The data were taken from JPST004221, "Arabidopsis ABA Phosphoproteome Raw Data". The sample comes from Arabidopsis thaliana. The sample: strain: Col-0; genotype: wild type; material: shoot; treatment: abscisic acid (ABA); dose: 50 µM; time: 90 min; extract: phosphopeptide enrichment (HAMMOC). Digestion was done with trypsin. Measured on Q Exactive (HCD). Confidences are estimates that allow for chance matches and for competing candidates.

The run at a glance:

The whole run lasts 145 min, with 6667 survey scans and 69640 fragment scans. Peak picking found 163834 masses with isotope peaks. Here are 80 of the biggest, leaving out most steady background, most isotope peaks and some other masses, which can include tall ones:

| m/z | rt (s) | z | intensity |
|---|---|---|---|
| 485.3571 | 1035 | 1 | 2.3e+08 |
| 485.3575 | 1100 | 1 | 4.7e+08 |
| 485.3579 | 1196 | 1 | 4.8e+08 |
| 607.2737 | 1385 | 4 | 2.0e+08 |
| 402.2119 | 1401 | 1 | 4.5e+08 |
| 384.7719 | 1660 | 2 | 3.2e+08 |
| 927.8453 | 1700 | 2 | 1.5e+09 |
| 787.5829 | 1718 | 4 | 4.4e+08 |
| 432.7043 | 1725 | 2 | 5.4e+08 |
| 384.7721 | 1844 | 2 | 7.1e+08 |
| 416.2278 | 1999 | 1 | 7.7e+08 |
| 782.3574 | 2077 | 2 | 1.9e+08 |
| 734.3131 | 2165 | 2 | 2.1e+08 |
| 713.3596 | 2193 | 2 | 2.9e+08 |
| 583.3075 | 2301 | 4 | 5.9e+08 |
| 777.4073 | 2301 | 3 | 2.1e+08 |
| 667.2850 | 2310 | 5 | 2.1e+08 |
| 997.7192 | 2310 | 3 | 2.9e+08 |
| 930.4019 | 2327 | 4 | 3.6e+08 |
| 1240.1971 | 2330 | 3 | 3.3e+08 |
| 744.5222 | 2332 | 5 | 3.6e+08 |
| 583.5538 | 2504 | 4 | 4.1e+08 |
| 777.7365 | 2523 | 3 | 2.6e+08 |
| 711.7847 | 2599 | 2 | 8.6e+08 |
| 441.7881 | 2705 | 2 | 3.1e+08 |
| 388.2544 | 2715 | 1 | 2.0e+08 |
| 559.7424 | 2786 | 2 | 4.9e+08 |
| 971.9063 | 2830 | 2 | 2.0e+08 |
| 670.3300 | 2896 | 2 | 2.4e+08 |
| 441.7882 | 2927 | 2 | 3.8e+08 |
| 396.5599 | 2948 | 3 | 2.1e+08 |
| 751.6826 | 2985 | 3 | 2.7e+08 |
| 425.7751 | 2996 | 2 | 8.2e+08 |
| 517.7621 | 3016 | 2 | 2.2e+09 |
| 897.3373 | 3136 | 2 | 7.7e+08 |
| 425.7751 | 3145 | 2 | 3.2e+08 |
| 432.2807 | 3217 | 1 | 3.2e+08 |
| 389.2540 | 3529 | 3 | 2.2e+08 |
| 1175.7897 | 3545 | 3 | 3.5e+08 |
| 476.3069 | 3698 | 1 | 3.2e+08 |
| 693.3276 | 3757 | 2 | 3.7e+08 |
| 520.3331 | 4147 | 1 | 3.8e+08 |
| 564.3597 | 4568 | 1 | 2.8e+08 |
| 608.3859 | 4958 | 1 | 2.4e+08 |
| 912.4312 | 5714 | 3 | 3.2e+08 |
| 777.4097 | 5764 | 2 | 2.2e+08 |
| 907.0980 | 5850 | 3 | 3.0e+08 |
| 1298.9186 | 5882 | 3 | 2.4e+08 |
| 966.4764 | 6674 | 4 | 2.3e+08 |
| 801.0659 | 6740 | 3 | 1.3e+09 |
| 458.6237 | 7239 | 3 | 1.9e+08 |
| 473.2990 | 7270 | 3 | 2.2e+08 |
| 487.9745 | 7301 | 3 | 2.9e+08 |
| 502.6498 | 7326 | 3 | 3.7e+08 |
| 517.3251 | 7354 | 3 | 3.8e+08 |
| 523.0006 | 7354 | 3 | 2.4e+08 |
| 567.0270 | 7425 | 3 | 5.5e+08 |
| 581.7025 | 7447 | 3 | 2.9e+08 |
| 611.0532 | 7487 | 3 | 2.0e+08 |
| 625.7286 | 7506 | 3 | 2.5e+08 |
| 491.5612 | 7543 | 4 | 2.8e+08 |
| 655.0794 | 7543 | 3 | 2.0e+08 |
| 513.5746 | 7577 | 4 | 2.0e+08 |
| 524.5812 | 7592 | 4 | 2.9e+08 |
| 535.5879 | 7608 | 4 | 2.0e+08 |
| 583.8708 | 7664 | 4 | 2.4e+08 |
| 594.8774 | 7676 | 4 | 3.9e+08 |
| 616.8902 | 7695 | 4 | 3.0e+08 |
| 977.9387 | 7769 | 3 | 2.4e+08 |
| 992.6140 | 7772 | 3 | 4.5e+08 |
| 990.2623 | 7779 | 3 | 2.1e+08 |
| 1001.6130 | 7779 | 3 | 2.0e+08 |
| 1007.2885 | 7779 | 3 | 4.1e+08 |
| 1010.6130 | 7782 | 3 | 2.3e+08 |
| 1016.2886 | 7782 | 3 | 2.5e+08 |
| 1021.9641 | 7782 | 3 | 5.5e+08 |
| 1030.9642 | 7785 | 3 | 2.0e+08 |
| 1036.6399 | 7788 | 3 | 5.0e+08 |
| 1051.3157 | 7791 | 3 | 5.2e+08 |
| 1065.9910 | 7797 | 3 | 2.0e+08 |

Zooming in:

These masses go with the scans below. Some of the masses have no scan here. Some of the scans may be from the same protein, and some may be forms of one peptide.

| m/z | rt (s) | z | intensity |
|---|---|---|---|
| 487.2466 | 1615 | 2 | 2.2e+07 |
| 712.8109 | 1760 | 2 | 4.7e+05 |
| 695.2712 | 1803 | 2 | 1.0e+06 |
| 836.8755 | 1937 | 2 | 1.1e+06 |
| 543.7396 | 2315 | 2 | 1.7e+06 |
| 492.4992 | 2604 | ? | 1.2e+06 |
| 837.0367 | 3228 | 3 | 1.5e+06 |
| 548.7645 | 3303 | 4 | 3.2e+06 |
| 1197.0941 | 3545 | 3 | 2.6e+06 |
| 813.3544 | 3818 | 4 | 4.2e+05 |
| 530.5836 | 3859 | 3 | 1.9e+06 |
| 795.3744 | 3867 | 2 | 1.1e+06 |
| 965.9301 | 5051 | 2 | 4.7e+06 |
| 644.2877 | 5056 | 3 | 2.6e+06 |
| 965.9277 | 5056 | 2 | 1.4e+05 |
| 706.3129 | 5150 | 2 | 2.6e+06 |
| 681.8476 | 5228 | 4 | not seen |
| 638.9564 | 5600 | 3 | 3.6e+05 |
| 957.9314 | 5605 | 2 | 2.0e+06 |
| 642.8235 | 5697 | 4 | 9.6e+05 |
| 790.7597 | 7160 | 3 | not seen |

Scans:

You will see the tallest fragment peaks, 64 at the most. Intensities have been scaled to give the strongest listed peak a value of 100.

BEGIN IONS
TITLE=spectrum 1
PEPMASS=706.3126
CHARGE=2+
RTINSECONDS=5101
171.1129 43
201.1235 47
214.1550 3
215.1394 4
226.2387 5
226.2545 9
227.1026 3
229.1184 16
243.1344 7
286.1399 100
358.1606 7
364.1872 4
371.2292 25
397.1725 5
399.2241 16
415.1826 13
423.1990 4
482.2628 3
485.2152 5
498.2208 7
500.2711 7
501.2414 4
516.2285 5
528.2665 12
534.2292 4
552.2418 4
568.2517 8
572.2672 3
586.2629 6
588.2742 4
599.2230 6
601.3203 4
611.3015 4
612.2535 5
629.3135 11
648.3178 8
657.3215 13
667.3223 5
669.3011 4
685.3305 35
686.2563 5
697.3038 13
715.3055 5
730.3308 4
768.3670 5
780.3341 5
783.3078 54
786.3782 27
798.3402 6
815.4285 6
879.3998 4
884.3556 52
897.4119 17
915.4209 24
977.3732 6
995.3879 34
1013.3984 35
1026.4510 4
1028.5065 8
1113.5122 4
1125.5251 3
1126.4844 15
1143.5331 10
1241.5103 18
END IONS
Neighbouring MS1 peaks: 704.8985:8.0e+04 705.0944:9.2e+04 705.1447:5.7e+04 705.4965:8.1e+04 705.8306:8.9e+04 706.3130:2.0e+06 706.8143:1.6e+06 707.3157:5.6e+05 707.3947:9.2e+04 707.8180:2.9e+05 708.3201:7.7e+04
Proposed peptide: GLDIETPSHYT[+79.9663]V (0.99)
Protein: ATPase 2, plasma membrane-type (AHA2, P19456)
Explained peaks:
| m/z | ion |
|---|---|
| 286.1399 | b3 |
| 783.3078 | y6 |
| 884.3556 | y7 |
| 201.1235 | y2-H3PO4 |
| 171.1129 | b2 |
| 685.3305 | y6-H3PO4 |
| 1013.3984 | y8 |
| 995.3879 | y8-H2O |
| 786.3782 | y7-H3PO4 |
| 371.2292 | a4 |
| 915.4209 | y8-H3PO4 |
| 1241.5103 | y10 |
| 229.1184 | int. LD |
| 399.2241 | b4 |
| 1126.4844 | y9 |
| 415.1826 | int. ETPS |
| 657.3215 | precursor-H3PO4^2+ |
| 697.3038 | precursor-H2O^2+ |
| 528.2665 | b5 |
| 629.3135 | b6 |
| 1143.5331 | y10-H3PO4 |
| 1028.5065 | y9-H3PO4 |
| 500.2711 | a5 |
| 243.1344 | int. IE |
| 358.1606 | int. DIE |
| 599.2230 | y4 |
| 485.2152 | int. PSHY |
| 612.2535 | y10-H2O^2+ |
| 686.2563 | y5 |
| 501.2414 | y4-H3PO4 |
| 601.3203 | a6 |
| 1113.5122 | b10 |
| 364.1872 | y3-H3PO4 |
| 215.1394 | int. IE-CO |
| 611.3015 | b6-H2O |
| 588.2742 | y5-H3PO4 |
| 423.1990 | int. TPSH |
| 572.2672 | y10-H3PO4^2+ |

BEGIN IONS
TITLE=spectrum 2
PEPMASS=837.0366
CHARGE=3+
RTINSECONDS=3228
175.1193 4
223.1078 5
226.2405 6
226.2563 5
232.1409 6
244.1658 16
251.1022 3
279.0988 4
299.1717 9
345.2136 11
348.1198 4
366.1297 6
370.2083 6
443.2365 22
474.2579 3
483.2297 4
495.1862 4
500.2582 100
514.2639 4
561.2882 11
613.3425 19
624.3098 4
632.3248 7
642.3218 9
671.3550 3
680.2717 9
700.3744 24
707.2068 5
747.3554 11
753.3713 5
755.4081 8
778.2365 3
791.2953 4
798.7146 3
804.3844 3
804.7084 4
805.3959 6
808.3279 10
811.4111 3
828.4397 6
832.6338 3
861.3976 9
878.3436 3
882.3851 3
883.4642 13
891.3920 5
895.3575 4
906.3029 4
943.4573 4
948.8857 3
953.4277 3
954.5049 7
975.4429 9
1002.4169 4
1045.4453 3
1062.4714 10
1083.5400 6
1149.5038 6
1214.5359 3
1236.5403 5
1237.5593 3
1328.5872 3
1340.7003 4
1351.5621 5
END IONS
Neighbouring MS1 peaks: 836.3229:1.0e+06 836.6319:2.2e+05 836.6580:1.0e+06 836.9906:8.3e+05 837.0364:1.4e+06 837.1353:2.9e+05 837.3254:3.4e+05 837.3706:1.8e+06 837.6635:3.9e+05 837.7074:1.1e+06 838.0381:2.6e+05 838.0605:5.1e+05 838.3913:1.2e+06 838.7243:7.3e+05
Proposed peptide: IGQAGSGALQAENDS[+79.9663]SDQSIGPNGR (0.55) or IGQAGSGALQAENDSS[+79.9663]DQSIGPNGR (0.45)
Protein: Transcription initiation factor TFIID subunit 5 (TAF5, Q6S7B0)
Explained peaks, assuming the first:
| m/z | ion |
|---|---|
| 500.2582 | y5 |
| 700.3744 | y7 |
| 443.2365 | y4 |
| 613.3425 | y6 |
| 883.4642 | b10 |
| 299.1717 | b3 |
| 642.3218 | b8 |
| 755.4081 | b9 |
| 954.5049 | b11 |
| 828.4397 | y8 |
| 370.2083 | b4 |
| 232.1409 | y2 |
| 1083.5400 | b12 |
| 483.2297 | y5-NH3 |
| 943.4573 | y9 |
| 514.2639 | b6 |
| 175.1193 | y1 |
| 624.3098 | b8-H2O |
| 1328.5872 | y13-H3PO4 |
| 811.4111 | y8-NH3 |
| 804.3844 | precursor-H3PO4^3+ |
| 1214.5359 | y12-H3PO4 |

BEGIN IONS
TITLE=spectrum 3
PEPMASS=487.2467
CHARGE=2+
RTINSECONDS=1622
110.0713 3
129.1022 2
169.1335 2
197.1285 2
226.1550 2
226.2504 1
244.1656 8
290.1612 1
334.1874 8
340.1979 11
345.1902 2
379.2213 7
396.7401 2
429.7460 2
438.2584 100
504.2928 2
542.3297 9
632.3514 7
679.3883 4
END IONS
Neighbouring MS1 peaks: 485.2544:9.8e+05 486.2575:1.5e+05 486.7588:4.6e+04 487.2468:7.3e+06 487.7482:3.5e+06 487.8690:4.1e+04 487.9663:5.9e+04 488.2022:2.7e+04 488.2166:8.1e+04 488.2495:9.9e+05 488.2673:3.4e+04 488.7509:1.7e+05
Proposed peptide: T[+79.9663]LHGLQPK (0.99)
Protein: ATPase 2, plasma membrane-type (AHA2, P19456) (or a close relative)
Explained peaks:
| m/z | ion |
|---|---|
| 438.2584 | precursor-H3PO4^2+ |
| 340.1979 | y6^2+ |
| 542.3297 | y5 |
| 244.1656 | y2 |
| 334.1874 | b3-H3PO4 |
| 632.3514 | b6-H3PO4 |
| 679.3883 | y6 |
| 110.0713 | imm. H |
| 226.1550 | y2-H2O |
| 129.1022 | y1-H2O |
| 197.1285 | b2-H3PO4 |
| 396.7401 | y7^2+ |
| 504.2928 | b5-H3PO4 |

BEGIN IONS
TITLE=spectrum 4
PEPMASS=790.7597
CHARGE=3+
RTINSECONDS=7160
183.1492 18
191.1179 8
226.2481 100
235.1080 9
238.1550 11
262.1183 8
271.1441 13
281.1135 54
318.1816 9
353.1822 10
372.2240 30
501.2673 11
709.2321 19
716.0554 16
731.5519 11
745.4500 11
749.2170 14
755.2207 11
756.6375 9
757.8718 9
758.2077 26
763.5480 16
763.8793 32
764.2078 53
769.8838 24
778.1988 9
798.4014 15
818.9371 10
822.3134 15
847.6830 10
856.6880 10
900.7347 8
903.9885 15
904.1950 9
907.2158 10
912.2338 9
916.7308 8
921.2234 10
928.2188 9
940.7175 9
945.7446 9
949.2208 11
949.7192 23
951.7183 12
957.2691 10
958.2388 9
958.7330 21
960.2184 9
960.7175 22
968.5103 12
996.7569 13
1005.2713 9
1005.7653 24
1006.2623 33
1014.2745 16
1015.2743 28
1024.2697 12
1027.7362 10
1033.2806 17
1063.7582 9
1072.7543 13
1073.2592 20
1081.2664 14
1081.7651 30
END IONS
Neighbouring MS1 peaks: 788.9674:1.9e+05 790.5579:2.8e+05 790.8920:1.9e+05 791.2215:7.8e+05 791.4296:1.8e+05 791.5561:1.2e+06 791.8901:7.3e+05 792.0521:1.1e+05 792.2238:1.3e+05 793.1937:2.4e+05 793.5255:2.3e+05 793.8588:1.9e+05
Proposed peptide: [-17.0265]-QIPIEAVFQKDEMIDIIGVTK (0.60)
Protein: Large ribosomal subunit protein uL3z (ARP1, P17094), if the peptide is right
Explained peaks:
| m/z | ion |
|---|---|
| 716.0554 | y19^3+ |
| 903.9885 | y16^2+ |
| 968.5103 | y17^2+ |
| 745.4500 | y7 |
| 818.9371 | y14^2+ |

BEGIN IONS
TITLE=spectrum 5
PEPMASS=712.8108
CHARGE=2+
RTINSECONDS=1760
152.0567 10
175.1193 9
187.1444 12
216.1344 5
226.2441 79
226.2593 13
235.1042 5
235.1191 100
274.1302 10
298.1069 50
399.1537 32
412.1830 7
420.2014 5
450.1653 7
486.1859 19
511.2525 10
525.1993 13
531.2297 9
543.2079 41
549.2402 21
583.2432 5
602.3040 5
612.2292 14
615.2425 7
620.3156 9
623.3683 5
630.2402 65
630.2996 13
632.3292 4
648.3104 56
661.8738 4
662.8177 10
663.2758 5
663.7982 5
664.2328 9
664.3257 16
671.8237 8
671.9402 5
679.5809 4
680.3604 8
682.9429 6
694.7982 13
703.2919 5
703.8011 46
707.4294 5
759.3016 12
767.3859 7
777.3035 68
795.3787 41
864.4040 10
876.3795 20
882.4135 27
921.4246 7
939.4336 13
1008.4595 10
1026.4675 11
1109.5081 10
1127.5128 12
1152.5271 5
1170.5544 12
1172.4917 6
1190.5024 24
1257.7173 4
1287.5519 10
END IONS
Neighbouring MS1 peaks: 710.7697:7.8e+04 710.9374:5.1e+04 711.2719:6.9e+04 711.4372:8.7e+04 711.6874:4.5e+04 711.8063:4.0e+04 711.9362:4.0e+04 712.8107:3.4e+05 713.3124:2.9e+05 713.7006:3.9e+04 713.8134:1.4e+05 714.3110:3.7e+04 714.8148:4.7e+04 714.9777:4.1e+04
Proposed peptide: HPGQEVFSGSTC[+47.9847]K (0.90)
Protein: ATPase 2, plasma membrane-type (AHA2, P19456) (or a close relative)
Explained peaks:
| m/z | ion |
|---|---|
| 235.1191 | b2 |
| 777.3035 | y7 |
| 630.2402 | y6 |
| 648.3104 | b6 |
| 298.1069 | y2 |
| 703.8011 | precursor-H2O^2+ |
| 795.3787 | b7 |
| 543.2079 | y5 |
| 399.1537 | y3 |
| 882.4135 | b8 |
| 1190.5024 | y11 |
| 549.2402 | b5 |
| 876.3795 | y8 |
| 486.1859 | y4 |
| 612.2292 | y6-H2O |
| 630.2996 | b6-H2O |
| 939.4336 | b9 |
| 525.1993 | y5-H2O |
| 1127.5128 | b11 |
| 759.3016 | y7-H2O |
| 1026.4675 | b10 |
| 1109.5081 | b11-H2O |
| 274.1302 | b3-H2O |
| 1008.4595 | b10-H2O |
| 1287.5519 | y12 |
| 864.4040 | b8-H2O |
| 511.2525 | int. PGQEV |
| 531.2297 | b5-H2O |
| 620.3156 | a6 |
| 767.3859 | a7 |
| 412.1830 | int. PGQE |
| 921.4246 | b9-H2O |
| 1172.4917 | y11-H2O |
| 420.2014 | b4 |

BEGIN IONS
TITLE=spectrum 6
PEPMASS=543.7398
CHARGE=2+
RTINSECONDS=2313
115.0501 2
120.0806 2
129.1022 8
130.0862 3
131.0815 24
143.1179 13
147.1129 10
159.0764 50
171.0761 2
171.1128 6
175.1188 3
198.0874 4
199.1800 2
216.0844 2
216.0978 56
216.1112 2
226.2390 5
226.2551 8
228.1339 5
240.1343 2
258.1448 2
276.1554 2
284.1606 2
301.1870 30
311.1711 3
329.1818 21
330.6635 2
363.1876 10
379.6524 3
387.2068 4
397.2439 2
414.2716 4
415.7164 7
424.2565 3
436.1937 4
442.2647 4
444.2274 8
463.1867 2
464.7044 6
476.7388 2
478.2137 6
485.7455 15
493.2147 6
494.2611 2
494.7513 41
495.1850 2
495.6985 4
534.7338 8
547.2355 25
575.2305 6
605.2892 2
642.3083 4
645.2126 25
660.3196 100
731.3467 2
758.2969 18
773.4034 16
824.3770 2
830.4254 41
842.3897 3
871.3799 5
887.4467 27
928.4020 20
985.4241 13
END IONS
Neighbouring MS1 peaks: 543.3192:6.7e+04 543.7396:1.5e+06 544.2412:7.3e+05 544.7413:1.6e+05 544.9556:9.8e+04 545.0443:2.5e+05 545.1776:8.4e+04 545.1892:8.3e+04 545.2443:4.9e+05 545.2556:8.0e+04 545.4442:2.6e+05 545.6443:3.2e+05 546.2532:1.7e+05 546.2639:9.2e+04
Proposed peptide: TGGLLS[+79.9663]DSEK (0.99)
Protein: Transcription initiation factor TFIID subunit 5 (TAF5, Q6S7B0)
Explained peaks:
| m/z | ion |
|---|---|
| 660.3196 | y6-H3PO4 |
| 216.0978 | b3 |
| 159.0764 | b2 |
| 494.7513 | precursor-H3PO4^2+ |
| 830.4254 | y8-H3PO4 |
| 301.1870 | a4 |
| 887.4467 | y9-H3PO4 |
| 547.2355 | y5-H3PO4 |
| 645.2126 | y5 |
| 131.0815 | a2 |
| 329.1818 | b4 |
| 928.4020 | y8 |
| 758.2969 | y6 |
| 773.4034 | y7-H3PO4 |
| 985.4241 | y9 |
| 143.1179 | int. GL-CO |
| 147.1129 | y1 |
| 363.1876 | y3 |
| 534.7338 | precursor-H2O^2+ |
| 129.1022 | y1-H2O |
| 444.2274 | y9-H3PO4^2+ |
| 415.7164 | y8-H3PO4^2+ |
| 478.2137 | y4 |
| 171.1128 | int. GL |
| 464.7044 | y8^2+ |
| 493.2147 | y9^2+ |
| 871.3799 | y7 |
| 228.1339 | int. GGL |
| 387.2068 | y7-H3PO4^2+ |
| 198.0874 | b3-H2O |
| 414.2716 | a5 |
| 436.1937 | y7^2+ |
| 442.2647 | b5 |
| 130.0862 | y1-NH3 |
| 842.3897 | b9-H3PO4 |
| 379.6524 | y6^2+ |
| 424.2565 | b5-H2O |
| 311.1711 | b4-H2O |
| 115.0501 | int. GG |
| 330.6635 | y6-H3PO4^2+ |
| 276.1554 | y2 |
| 258.1448 | y2-H2O |

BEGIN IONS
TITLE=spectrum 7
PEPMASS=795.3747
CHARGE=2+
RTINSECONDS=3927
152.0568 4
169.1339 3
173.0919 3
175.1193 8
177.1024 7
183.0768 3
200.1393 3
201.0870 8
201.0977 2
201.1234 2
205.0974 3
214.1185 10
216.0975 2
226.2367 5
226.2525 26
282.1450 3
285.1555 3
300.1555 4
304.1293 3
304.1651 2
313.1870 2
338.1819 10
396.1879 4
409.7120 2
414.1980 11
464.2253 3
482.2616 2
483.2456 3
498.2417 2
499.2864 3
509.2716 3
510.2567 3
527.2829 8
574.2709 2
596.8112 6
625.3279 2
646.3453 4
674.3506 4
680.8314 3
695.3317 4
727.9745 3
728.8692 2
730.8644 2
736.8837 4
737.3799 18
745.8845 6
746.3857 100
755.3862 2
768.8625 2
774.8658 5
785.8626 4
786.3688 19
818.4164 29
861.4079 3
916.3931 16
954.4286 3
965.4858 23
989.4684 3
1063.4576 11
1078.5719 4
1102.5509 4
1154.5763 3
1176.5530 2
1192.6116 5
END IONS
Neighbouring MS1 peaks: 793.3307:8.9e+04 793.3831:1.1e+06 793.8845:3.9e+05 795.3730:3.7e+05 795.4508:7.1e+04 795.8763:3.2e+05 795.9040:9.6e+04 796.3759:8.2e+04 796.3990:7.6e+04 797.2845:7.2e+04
Proposed peptide: EAVNIFPEKGS[+79.9663]YR (0.99)
Protein: ATPase 2, plasma membrane-type (AHA2, P19456)
Explained peaks:
| m/z | ion |
|---|---|
| 746.3857 | precursor-H3PO4^2+ |
| 818.4164 | y7-H3PO4 |
| 965.4858 | y8-H3PO4 |
| 786.3688 | precursor-H2O^2+ |
| 916.3931 | y7 |
| 414.1980 | b4 |
| 1063.4576 | y8 |
| 214.1185 | int. VN |
| 338.1819 | y2 |
| 175.1193 | y1 |
| 527.2829 | b5 |
| 201.0870 | b2 |
| 596.8112 | y10-H3PO4^2+ |
| 1192.6116 | y10-H3PO4 |
| 674.3506 | b6 |
| 646.3453 | y11-H3PO4^2+ |
| 396.1879 | b4-H2O |
| 300.1555 | b3 |
| 1078.5719 | y9-H3PO4 |
| 695.3317 | y11^2+ |
| 282.1450 | b3-H2O |
| 483.2456 | y8-H3PO4^2+ |
| 285.1555 | int. AVN |
| 509.2716 | b5-H2O |
| 499.2864 | a5 |
| 1154.5763 | b11-H3PO4 |
| 173.0919 | a2 |
| 183.0768 | b2-H2O |
| 464.2253 | y4-H3PO4 |
| 510.2567 | b5-NH3 |
| 1176.5530 | y9 |
| 409.7120 | y7-H3PO4^2+ |

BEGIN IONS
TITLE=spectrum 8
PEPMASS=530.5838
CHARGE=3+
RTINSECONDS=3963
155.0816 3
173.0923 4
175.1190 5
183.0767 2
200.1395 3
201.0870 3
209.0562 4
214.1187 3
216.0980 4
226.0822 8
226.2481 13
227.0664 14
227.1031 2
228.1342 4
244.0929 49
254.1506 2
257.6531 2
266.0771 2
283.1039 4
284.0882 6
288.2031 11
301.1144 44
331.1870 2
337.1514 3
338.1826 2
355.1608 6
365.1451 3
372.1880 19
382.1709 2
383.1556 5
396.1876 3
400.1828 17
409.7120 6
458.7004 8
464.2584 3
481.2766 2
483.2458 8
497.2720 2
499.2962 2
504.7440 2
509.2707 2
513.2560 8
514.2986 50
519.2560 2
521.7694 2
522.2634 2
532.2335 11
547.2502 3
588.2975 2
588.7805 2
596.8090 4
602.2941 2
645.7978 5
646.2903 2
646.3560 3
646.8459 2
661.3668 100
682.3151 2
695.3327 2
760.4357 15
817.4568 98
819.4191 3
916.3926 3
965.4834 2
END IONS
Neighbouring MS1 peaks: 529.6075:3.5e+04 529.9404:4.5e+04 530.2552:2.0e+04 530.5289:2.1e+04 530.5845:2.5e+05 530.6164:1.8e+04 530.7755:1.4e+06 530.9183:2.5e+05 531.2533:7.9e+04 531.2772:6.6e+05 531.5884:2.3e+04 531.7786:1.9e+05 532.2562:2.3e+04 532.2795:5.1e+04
The same neutral mass as scan 7, at another charge. Shared peaks include that scan's b2, y1, y2, y7 and y11^2+.
Proposed peptide: EAVNIFPEKGS[+79.9663]YR (0.99)
Protein: ATPase 2, plasma membrane-type (AHA2, P19456)
Explained peaks:
| m/z | ion |
|---|---|
| 532.2335 | y8^2+ |
| 458.7004 | y7^2+ |
| 483.2458 | y8-H3PO4^2+ |
| 409.7120 | y7-H3PO4^2+ |
| 645.7978 | y10^2+ |
| 175.1190 | y1 |
| 596.8090 | y10-H3PO4^2+ |
| 173.0923 | a2 |
| 201.0870 | b2 |
| 916.3926 | y7 |
| 396.1876 | b4-H2O |
| 338.1826 | y2 |
| 509.2707 | b5-H2O |
| 965.4834 | y8-H3PO4 |
| 588.7805 | y9^2+ |
| 695.3327 | y11^2+ |
| 183.0767 | b2-H2O |
Probable co-eluting peptide: DQGVFPEIR/2 at m/z 530.78, with b2 244.0929, y2 288.2031, b3 301.1144, b4 400.1828, y4 514.2986, b5 547.2502, y5 661.3668, y6 760.4357, y7 817.4568

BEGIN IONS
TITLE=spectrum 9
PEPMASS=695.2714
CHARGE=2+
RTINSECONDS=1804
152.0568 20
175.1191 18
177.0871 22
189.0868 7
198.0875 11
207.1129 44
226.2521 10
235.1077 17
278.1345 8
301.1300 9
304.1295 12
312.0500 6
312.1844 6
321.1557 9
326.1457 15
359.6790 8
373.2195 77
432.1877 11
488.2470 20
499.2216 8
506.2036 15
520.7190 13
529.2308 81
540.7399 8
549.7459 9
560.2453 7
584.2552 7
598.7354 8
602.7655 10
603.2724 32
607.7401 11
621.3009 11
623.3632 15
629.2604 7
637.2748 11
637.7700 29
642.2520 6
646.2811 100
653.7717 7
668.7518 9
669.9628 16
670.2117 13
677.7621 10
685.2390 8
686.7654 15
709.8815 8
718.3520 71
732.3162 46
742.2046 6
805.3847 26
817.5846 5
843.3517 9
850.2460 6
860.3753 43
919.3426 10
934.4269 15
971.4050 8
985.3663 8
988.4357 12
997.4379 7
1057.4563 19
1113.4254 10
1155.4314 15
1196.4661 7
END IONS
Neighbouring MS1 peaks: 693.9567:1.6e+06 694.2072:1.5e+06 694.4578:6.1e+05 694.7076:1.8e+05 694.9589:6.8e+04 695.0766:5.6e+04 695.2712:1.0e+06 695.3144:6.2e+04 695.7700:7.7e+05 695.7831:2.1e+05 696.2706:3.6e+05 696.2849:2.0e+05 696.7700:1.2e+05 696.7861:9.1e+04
Proposed peptide: SFS[+79.9663]QQEDDPTR (0.99)
Protein: Transcription initiation factor TFIID subunit 5 (TAF5, Q6S7B0)
Explained peaks:
| m/z | ion |
|---|---|
| 646.2811 | precursor-H3PO4^2+ |
| 529.2308 | y9-H3PO4^2+ |
| 373.2195 | y3 |
| 732.3162 | y6 |
| 207.1129 | a2 |
| 860.3753 | y7 |
| 603.2724 | y5 |
| 488.2470 | y4 |
| 1057.4563 | y9-H3PO4 |
| 175.1191 | y1 |
| 235.1077 | b2 |
| 1155.4314 | y9 |
| 304.1295 | b3-H3PO4 |
| 988.4357 | y8 |
| 432.1877 | b4-H3PO4 |
| 919.3426 | b8-H3PO4 |
| 602.7655 | y10-H3PO4^2+ |
| 843.3517 | y7-NH3 |
| 971.4050 | y8-NH3 |
| 560.2453 | b5-H3PO4 |

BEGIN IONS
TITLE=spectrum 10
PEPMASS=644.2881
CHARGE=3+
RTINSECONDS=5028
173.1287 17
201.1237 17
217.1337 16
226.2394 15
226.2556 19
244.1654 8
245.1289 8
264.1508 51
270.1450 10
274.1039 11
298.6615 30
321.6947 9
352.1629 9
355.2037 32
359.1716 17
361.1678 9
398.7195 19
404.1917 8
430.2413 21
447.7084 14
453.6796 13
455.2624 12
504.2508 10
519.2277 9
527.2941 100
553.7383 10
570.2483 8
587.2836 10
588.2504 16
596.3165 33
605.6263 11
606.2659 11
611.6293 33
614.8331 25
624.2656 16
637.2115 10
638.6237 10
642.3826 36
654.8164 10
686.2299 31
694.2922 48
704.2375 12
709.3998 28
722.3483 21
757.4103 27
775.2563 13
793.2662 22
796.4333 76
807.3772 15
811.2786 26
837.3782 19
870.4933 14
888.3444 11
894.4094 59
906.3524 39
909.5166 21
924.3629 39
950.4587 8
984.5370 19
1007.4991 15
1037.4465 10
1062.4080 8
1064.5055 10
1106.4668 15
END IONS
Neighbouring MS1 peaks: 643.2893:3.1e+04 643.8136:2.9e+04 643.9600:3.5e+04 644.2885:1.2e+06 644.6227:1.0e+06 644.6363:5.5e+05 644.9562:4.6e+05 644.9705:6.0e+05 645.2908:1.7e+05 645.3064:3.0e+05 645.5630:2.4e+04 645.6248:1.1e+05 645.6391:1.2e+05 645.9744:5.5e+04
Proposed peptide: SGEM[+15.9949]TDSSLLSIS[+79.9663]PPSAR (0.99)
Protein: Beta-amylase 1, chloroplastic (BAM1, Q9LIR6)
Explained peaks:
| m/z | ion |
|---|---|
| 527.2941 | y5 |
| 796.4333 | y8-H3PO4 |
| 894.4094 | y8 |
| 264.1508 | y5^2+ |
| 694.2922 | y6 |
| 906.3524 | b9-H2O |
| 924.3629 | b9 |
| 596.3165 | y6-H3PO4 |
| 611.6293 | precursor-H3PO4^3+ |
| 355.2037 | y7-H3PO4^2+ |
| 298.6615 | y6-H3PO4^2+ |
| 709.3998 | y7-H3PO4 |
| 811.2786 | b8 |
| 793.2662 | b8-H2O |
| 430.2413 | y4 |
| 909.5166 | y9-H3PO4 |
| 398.7195 | y8-H3PO4^2+ |
| 173.1287 | int. SL-CO |
| 201.1237 | int. SL |
| 807.3772 | y7 |
| 1106.4668 | b11-H2O |
| 1007.4991 | y9 |
| 447.7084 | y8^2+ |
| 455.2624 | y9-H3PO4^2+ |
| 274.1039 | b3 |
| 504.2508 | y9^2+ |
| 637.2115 | b6 |
| 1037.4465 | b10 |
| 404.1917 | y7^2+ |

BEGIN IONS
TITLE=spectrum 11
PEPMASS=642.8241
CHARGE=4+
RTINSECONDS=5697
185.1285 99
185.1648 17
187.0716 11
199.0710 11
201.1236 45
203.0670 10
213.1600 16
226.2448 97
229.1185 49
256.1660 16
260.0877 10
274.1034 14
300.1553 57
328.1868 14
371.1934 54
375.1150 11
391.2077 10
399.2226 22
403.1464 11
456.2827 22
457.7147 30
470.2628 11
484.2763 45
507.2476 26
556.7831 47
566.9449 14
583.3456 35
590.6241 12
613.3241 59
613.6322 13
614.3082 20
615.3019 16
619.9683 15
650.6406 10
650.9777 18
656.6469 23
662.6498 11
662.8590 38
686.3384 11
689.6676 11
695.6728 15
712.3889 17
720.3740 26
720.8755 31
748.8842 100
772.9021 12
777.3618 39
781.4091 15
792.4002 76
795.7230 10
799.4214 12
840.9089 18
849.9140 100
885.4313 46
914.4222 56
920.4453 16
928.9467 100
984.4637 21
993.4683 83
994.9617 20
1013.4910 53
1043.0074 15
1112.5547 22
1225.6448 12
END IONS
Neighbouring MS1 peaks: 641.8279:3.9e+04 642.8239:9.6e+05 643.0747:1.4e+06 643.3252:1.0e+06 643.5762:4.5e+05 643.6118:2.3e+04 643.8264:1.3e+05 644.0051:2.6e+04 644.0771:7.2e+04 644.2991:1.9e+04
Proposed peptide: ALADLVESADSGDVLVVHYSGHGTR (0.99)
Protein: Metacaspase-4 (AMC4, O64517)
Explained peaks:
| m/z | ion |
|---|---|
| 748.8842 | y14^2+ |
| 849.9140 | y16^2+ |
| 928.9467 | y18^2+ |
| 185.1285 | b2 |
| 993.4683 | y19^2+ |
| 792.4002 | y15^2+ |
| 613.3241 | y11^2+ |
| 300.1553 | int. LAD |
| 914.4222 | y8 |
| 371.1934 | b4 |
| 1013.4910 | y9 |
| 229.1185 | int. DL |
| 556.7831 | y10^2+ |
| 885.4313 | y17^2+ |
| 484.2763 | b5 |
| 201.1236 | int. DL-CO |
| 777.3618 | y7 |
| 662.8590 | y12^2+ |
| 583.3456 | b6 |
| 720.8755 | y13^2+ iso1 |
| 457.7147 | y8^2+ |
| 507.2476 | y9^2+ |
| 720.3740 | y13^2+ |
| 399.2226 | int. ADLV |
| 1112.5547 | y10 |
| 456.2827 | a5 |
| 984.4637 | y19-H2O^2+ |
| 840.9089 | y16-H2O^2+ |
| 185.1648 | int. LV-CO |
| 712.3889 | b7 |
| 256.1660 | b3 |
| 213.1600 | int. LV |
| 695.6728 | y20^3+ |
| 1043.0074 | y20^2+ |
| 781.4091 | b8-H2O |
| 328.1868 | int. DLV |
| 566.9449 | y16^3+ |
| 274.1034 | int. SAD |
| 1225.6448 | y11 |
| 590.6241 | y17^3+ |
| 799.4214 | b8 |
| 403.1464 | int. ESAD |
| 375.1150 | int. DSGD |
| 187.0716 | int. AD |
| 662.6498 | y19^3+ |
| 260.0877 | int. DSG |
| 203.0670 | int. DS |

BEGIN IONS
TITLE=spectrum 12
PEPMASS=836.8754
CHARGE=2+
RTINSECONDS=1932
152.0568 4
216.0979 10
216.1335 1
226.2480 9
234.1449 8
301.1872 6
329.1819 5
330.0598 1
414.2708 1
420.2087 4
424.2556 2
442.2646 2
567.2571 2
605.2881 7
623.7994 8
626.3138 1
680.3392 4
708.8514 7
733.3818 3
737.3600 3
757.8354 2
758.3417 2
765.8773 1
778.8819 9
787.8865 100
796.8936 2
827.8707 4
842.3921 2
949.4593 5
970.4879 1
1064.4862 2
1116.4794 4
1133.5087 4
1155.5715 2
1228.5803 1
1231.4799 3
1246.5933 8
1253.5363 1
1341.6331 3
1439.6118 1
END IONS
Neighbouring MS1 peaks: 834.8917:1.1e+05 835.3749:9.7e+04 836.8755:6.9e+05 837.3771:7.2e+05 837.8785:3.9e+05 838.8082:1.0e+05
Against scan 6, this peptide measures about 586.27 Da heavier. The peaks in common include that scan's b3, b4 and b5. Shifted by that mass, divided by the ion's charge: that scan's y1 to 733.3818 (y7 here), y3 to 949.4593 (y9 here), y4 to 1064.4862 (y10 here), y5 to 1231.4799 (y11 here), y8^2+ to 757.8354 (y14^2+ here).
Proposed peptide: TGGLLS[+79.9663]DSEKGQGESK (0.99)
Protein: Transcription initiation factor TFIID subunit 5 (TAF5, Q6S7B0)
Explained peaks:
| m/z | ion |
|---|---|
| 787.8865 | precursor-H3PO4^2+ |
| 216.0979 | b3 |
| 234.1449 | y2 |
| 623.7994 | y12-H3PO4^2+ |
| 1246.5933 | y12-H3PO4 |
| 605.2881 | y6 |
| 708.8514 | y14-H3PO4^2+ |
| 301.1872 | a4 |
| 329.1819 | b4 |
| 949.4593 | y9 |
| 1133.5087 | y11-H3PO4 |
| 420.2087 | y4 |
| 680.3392 | y13-H3PO4^2+ |
| 827.8707 | precursor-H2O^2+ |
| 733.3818 | y7 |
| 1231.4799 | y11 |
| 737.3600 | y15-H3PO4^2+ |
| 1341.6331 | b14-H3PO4 |
| 1064.4862 | y10 |
| 758.3417 | y14^2+ iso1 |
| 757.8354 | y14^2+ |
| 442.2646 | b5 |
| 1155.5715 | b12-H3PO4 |
| 424.2556 | b5-H2O |
| 842.3921 | b9-H3PO4 |
| 567.2571 | y11-H3PO4^2+ |
| 626.3138 | b7-H3PO4 |
| 1439.6118 | b14 |
| 970.4879 | b10-H3PO4 |
| 1253.5363 | b12 |
| 414.2708 | a5 |
| 216.1335 | y2-H2O |

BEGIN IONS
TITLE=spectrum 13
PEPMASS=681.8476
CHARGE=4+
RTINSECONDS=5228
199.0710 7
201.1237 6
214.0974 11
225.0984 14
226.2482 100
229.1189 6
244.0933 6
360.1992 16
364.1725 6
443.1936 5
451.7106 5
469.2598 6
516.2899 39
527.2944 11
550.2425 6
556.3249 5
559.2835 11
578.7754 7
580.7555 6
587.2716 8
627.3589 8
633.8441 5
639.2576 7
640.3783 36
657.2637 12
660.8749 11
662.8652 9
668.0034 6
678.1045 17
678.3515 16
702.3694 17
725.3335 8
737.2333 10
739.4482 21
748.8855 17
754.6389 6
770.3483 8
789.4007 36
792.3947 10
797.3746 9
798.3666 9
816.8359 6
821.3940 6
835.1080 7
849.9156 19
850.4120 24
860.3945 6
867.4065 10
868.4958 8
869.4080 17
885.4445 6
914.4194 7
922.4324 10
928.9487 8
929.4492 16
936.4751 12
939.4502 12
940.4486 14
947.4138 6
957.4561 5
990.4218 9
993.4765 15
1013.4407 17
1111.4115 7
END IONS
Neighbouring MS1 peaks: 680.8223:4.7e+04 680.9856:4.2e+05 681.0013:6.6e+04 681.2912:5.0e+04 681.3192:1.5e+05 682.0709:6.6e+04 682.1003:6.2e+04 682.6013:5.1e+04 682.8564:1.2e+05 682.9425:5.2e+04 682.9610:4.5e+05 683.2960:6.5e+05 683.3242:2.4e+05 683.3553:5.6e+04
Against scan 11, this peptide measures about 156.09 Da heavier. Recurring here: scan 11's y8, y12^2+, y14^2+, y15^2+, y16^2+, y17^2+, y18^2+ and y19^2+. Moved by the same mass: scan 11's b4 to 527.2944 (b5 here), b5 to 640.3783 (b6 here), b6 to 739.4482 (b7 here), b7 to 868.4958 (b8 here).
Proposed peptide: RALADLVESADSGDVLVVHYSGHGTR (0.90)
Protein: Metacaspase-4 (AMC4, O64517)
Explained peaks:
| m/z | ion |
|---|---|
| 640.3783 | b6 |
| 850.4120 | y16^2+ iso1 |
| 739.4482 | b7 |
| 849.9156 | y16^2+ |
| 748.8855 | y14^2+ |
| 929.4492 | y18^2+ iso1 |
| 993.4765 | y19^2+ |
| 527.2944 | b5 |
| 792.3947 | y15^2+ |
| 662.8652 | y12^2+ |
| 868.4958 | b8 |
| 928.9487 | y18^2+ |
| 914.4194 | y8 |
| 885.4445 | y17^2+ |
| 469.2598 | b9-H2O^2+ |

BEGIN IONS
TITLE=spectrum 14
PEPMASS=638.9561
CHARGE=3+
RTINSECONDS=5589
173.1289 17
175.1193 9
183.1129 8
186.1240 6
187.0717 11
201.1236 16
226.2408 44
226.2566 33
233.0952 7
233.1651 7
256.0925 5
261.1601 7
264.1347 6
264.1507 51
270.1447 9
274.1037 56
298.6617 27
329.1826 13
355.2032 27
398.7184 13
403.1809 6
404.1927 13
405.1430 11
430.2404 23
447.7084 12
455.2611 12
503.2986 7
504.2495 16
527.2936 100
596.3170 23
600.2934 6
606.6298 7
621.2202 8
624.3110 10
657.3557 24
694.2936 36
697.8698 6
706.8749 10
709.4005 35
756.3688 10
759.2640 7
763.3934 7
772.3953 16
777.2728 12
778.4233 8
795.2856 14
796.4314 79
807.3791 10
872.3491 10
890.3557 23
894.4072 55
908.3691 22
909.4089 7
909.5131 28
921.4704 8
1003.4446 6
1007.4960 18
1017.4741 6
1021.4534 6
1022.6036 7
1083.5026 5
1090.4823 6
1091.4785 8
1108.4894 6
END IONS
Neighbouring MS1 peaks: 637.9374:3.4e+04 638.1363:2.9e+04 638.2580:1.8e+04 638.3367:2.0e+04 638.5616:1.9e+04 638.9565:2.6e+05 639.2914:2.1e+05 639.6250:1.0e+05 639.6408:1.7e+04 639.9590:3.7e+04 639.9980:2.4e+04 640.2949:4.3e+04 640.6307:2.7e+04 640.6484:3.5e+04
Against scan 10, this peptide measures about 16.00 Da lighter. Recurring here: scan 10's y5^2+, y6, y7, y7^2+, y8, y8^2+, y9 and y9^2+. Shifted by that mass: that scan's b6 to 621.2202, b8 to 795.2856, b9 to 908.3691, b10 to 1021.4534.
Proposed peptide: SGEMTDSSLLSIS[+79.9663]PPSAR (0.99)
Protein: Beta-amylase 1, chloroplastic (BAM1, Q9LIR6)
Explained peaks:
| m/z | ion |
|---|---|
| 527.2936 | y5 |
| 796.4314 | y8-H3PO4 |
| 274.1037 | b3 |
| 894.4072 | y8 |
| 264.1507 | y5^2+ |
| 694.2936 | y6 |
| 709.4005 | y7-H3PO4 |
| 909.5131 | y9-H3PO4 |
| 298.6617 | y6-H3PO4^2+ |
| 355.2032 | y7-H3PO4^2+ |
| 596.3170 | y6-H3PO4 |
| 890.3557 | b9-H2O |
| 430.2404 | y4 |
| 908.3691 | b9 |
| 1007.4960 | y9 |
| 173.1289 | int. SL-CO |
| 201.1236 | int. SL |
| 504.2495 | y9^2+ |
| 772.3953 | y15-H3PO4^2+ |
| 795.2856 | b8 |
| 404.1927 | y7^2+ |
| 398.7184 | y8-H3PO4^2+ |
| 777.2728 | b8-H2O |
| 455.2611 | y9-H3PO4^2+ |
| 447.7084 | y8^2+ |
| 187.0717 | int. GE |
| 405.1430 | b4 |
| 807.3791 | y7 |
| 706.8749 | y14-H3PO4^2+ |
| 175.1193 | y1 |
| 183.1129 | int. SL-H2O |
| 621.2202 | b6 |
| 1091.4785 | b11-H2O iso1 |
| 1022.6036 | y10-H3PO4 |
| 233.0952 | int. MT |
| 1108.4894 | b11 |
| 1021.4534 | b10 |
| 1090.4823 | b11-H2O |
| 403.1809 | int. DSSL |
| 1003.4446 | b10-H2O |
| 256.0925 | b3-H2O |

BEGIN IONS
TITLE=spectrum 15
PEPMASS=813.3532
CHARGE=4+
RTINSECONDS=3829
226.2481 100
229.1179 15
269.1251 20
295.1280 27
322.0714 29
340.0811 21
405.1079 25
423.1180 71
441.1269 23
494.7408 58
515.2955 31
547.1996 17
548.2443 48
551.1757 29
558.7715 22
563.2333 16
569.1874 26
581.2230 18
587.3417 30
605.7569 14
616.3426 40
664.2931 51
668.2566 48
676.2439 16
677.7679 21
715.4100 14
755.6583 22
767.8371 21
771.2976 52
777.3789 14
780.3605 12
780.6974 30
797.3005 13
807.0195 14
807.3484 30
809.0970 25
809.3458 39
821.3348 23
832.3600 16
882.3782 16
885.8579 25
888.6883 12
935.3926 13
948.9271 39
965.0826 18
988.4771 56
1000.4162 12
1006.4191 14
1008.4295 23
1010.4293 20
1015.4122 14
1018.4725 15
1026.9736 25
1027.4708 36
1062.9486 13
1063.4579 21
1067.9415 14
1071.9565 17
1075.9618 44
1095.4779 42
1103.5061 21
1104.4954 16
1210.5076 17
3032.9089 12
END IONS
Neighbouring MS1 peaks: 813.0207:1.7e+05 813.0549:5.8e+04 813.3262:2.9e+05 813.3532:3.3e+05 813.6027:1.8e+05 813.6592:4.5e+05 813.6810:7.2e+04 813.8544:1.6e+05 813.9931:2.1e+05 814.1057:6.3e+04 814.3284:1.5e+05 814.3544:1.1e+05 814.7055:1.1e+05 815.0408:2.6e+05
Proposed peptide: DLESYHHQNNN[+0.9840]GSSFTSVDYHNDPELTK at M+1 (0.55) or DLESYHHQN[+0.9840]NNGSSFTSVDYHNDPELTK at M+1 (0.20) or DLESYHHQNN[+0.9840]NGSSFTSVDYHNDPELTK at M+1 (0.05)
Protein: Transcription initiation factor TFIID subunit 5 (TAF5, Q6S7B0), if the peptide is right
Explained peaks, assuming the first:
| m/z | ion |
|---|---|
| 948.9271 | y17^2+ |
| 587.3417 | y5 |
| 558.7715 | y9^2+ |
| 1063.4579 | y19^2+ |
| 1010.4293 | b8 |
| 882.3782 | b7 |
| 229.1179 | b2 |

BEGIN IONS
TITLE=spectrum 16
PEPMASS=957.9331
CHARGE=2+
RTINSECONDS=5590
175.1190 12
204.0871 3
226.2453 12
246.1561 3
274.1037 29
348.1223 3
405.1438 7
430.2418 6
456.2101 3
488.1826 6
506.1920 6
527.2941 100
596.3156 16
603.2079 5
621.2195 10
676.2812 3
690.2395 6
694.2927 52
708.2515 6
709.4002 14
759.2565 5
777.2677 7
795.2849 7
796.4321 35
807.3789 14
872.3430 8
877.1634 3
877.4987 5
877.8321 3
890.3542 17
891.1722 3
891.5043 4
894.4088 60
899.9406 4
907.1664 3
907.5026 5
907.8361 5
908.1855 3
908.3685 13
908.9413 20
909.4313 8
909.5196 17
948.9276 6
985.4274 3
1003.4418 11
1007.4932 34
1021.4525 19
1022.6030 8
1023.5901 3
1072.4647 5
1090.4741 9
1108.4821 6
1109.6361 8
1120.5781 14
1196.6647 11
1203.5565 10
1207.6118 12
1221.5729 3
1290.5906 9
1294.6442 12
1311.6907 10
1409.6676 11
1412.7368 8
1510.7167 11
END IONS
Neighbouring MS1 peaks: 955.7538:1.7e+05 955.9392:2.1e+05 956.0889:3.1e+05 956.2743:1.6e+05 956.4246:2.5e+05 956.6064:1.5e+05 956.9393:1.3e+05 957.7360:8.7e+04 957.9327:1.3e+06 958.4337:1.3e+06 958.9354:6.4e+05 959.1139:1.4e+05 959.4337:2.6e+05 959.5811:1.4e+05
Same neutral mass as scan 14, at another charge and at about the same time. The peaks in common include scan 14's b11, y1, y4, y5, y6, y7, y8 and y9.
Proposed peptide: SGEMTDSSLLSIS[+79.9663]PPSAR (0.99)
Protein: Beta-amylase 1, chloroplastic (BAM1, Q9LIR6)
Explained peaks:
| m/z | ion |
|---|---|
| 527.2941 | y5 |
| 894.4088 | y8 |
| 694.2927 | y6 |
| 796.4321 | y8-H3PO4 |
| 1007.4932 | y9 |
| 274.1037 | b3 |
| 908.9413 | precursor-H3PO4^2+ |
| 1021.4525 | b10 |
| 890.3542 | b9-H2O |
| 909.5196 | y9-H3PO4 |
| 596.3156 | y6-H3PO4 |
| 1120.5781 | y10 |
| 709.4002 | y7-H3PO4 |
| 807.3789 | y7 |
| 908.3685 | b9 |
| 1207.6118 | y11 |
| 1294.6442 | y12 |
| 175.1190 | y1 |
| 1409.6676 | y13 |
| 1003.4418 | b10-H2O |
| 1510.7167 | y14 |
| 1196.6647 | y12-H3PO4 |
| 621.2195 | b6 |
| 1203.5565 | b12-H2O |
| 1311.6907 | y13-H3PO4 |
| 1290.5906 | b13-H3PO4 |
| 1090.4741 | b11-H2O |
| 1109.6361 | y11-H3PO4 |
| 1022.6030 | y10-H3PO4 |
| 1412.7368 | y14-H3PO4 |
| 405.1438 | b4 |
| 795.2849 | b8 |
| 777.2677 | b8-H2O |
| 506.1920 | b5 |
| 708.2515 | b7 |
| 948.9276 | precursor-H2O^2+ |
| 1108.4821 | b11 |
| 430.2418 | y4 |
| 488.1826 | b5-H2O |
| 690.2395 | b7-H2O |
| 603.2079 | b6-H2O |
| 1221.5729 | b12 |
| 348.1223 | int. MTD |
| 246.1561 | y2 |
| 676.2812 | y6-H2O |

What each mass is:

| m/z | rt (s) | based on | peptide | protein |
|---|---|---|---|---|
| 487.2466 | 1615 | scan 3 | T[+79.9663]LHGLQPK | AHA2 (or a close relative) |
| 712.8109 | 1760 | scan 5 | HPGQEVFSGSTC[+47.9847]K | AHA2 (or a close relative) |
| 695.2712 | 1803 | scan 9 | SFS[+79.9663]QQEDDPTR | TAF5 |
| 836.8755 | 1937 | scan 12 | TGGLLS[+79.9663]DSEKGQGESK | TAF5 |
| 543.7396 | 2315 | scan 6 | TGGLLS[+79.9663]DSEK | TAF5 |
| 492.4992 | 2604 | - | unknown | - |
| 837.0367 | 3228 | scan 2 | IGQAGSGALQAENDS[+79.9663]SDQSIGPNGR (site uncertain) | TAF5 |
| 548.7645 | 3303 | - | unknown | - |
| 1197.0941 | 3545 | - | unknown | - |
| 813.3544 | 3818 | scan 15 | DLESYHHQNNN[+0.9840]GSSFTSVDYHNDPELTK at M+1 (uncertain) | TAF5, if the peptide is right |
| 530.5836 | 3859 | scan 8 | EAVNIFPEKGS[+79.9663]YR | AHA2 |
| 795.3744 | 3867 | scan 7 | EAVNIFPEKGS[+79.9663]YR | AHA2 |
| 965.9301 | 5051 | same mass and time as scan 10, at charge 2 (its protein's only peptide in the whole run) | SGEM[+15.9949]TDSSLLSIS[+79.9663]PPSAR | BAM1 (rests on one peptide) |
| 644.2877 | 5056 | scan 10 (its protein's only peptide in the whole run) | SGEM[+15.9949]TDSSLLSIS[+79.9663]PPSAR | BAM1 (rests on one peptide) |
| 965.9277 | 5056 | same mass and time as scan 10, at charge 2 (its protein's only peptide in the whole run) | SGEM[+15.9949]TDSSLLSIS[+79.9663]PPSAR | BAM1 (rests on one peptide) |
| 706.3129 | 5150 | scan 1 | GLDIETPSHYT[+79.9663]V | AHA2 |
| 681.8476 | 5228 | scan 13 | RALADLVESADSGDVLVVHYSGHGTR | AMC4 |
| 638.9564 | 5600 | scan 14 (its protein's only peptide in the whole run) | SGEMTDSSLLSIS[+79.9663]PPSAR | BAM1 (rests on one peptide) |
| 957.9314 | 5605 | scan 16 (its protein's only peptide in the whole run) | SGEMTDSSLLSIS[+79.9663]PPSAR | BAM1 (rests on one peptide) |
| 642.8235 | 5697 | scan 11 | ALADLVESADSGDVLVVHYSGHGTR | AMC4 |
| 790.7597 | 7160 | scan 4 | [-17.0265]-QIPIEAVFQKDEMIDIIGVTK (uncertain) | ARP1, if the peptide is right |

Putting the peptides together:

- Scans 1, 3, 5, 7 and 8: 4 peptides of ATPase 2, plasma membrane-type (AHA2, P19456). These scans cover residues 191-203, 881-901 and 937-948 of its 948 residues. 2 of the peptides could also come from a close relative.
- Scans 2, 6, 9 and 12: 4 peptides of Transcription initiation factor TFIID subunit 5 (TAF5, Q6S7B0). These scans cover residues 56-66, 243-258 and 384-408 of its 669 residues. Scan 15 may belong here too.
- Scans 11 and 13: 2 peptides of Metacaspase-4 (AMC4, O64517). These scans cover residues 64-89 of its 418 residues.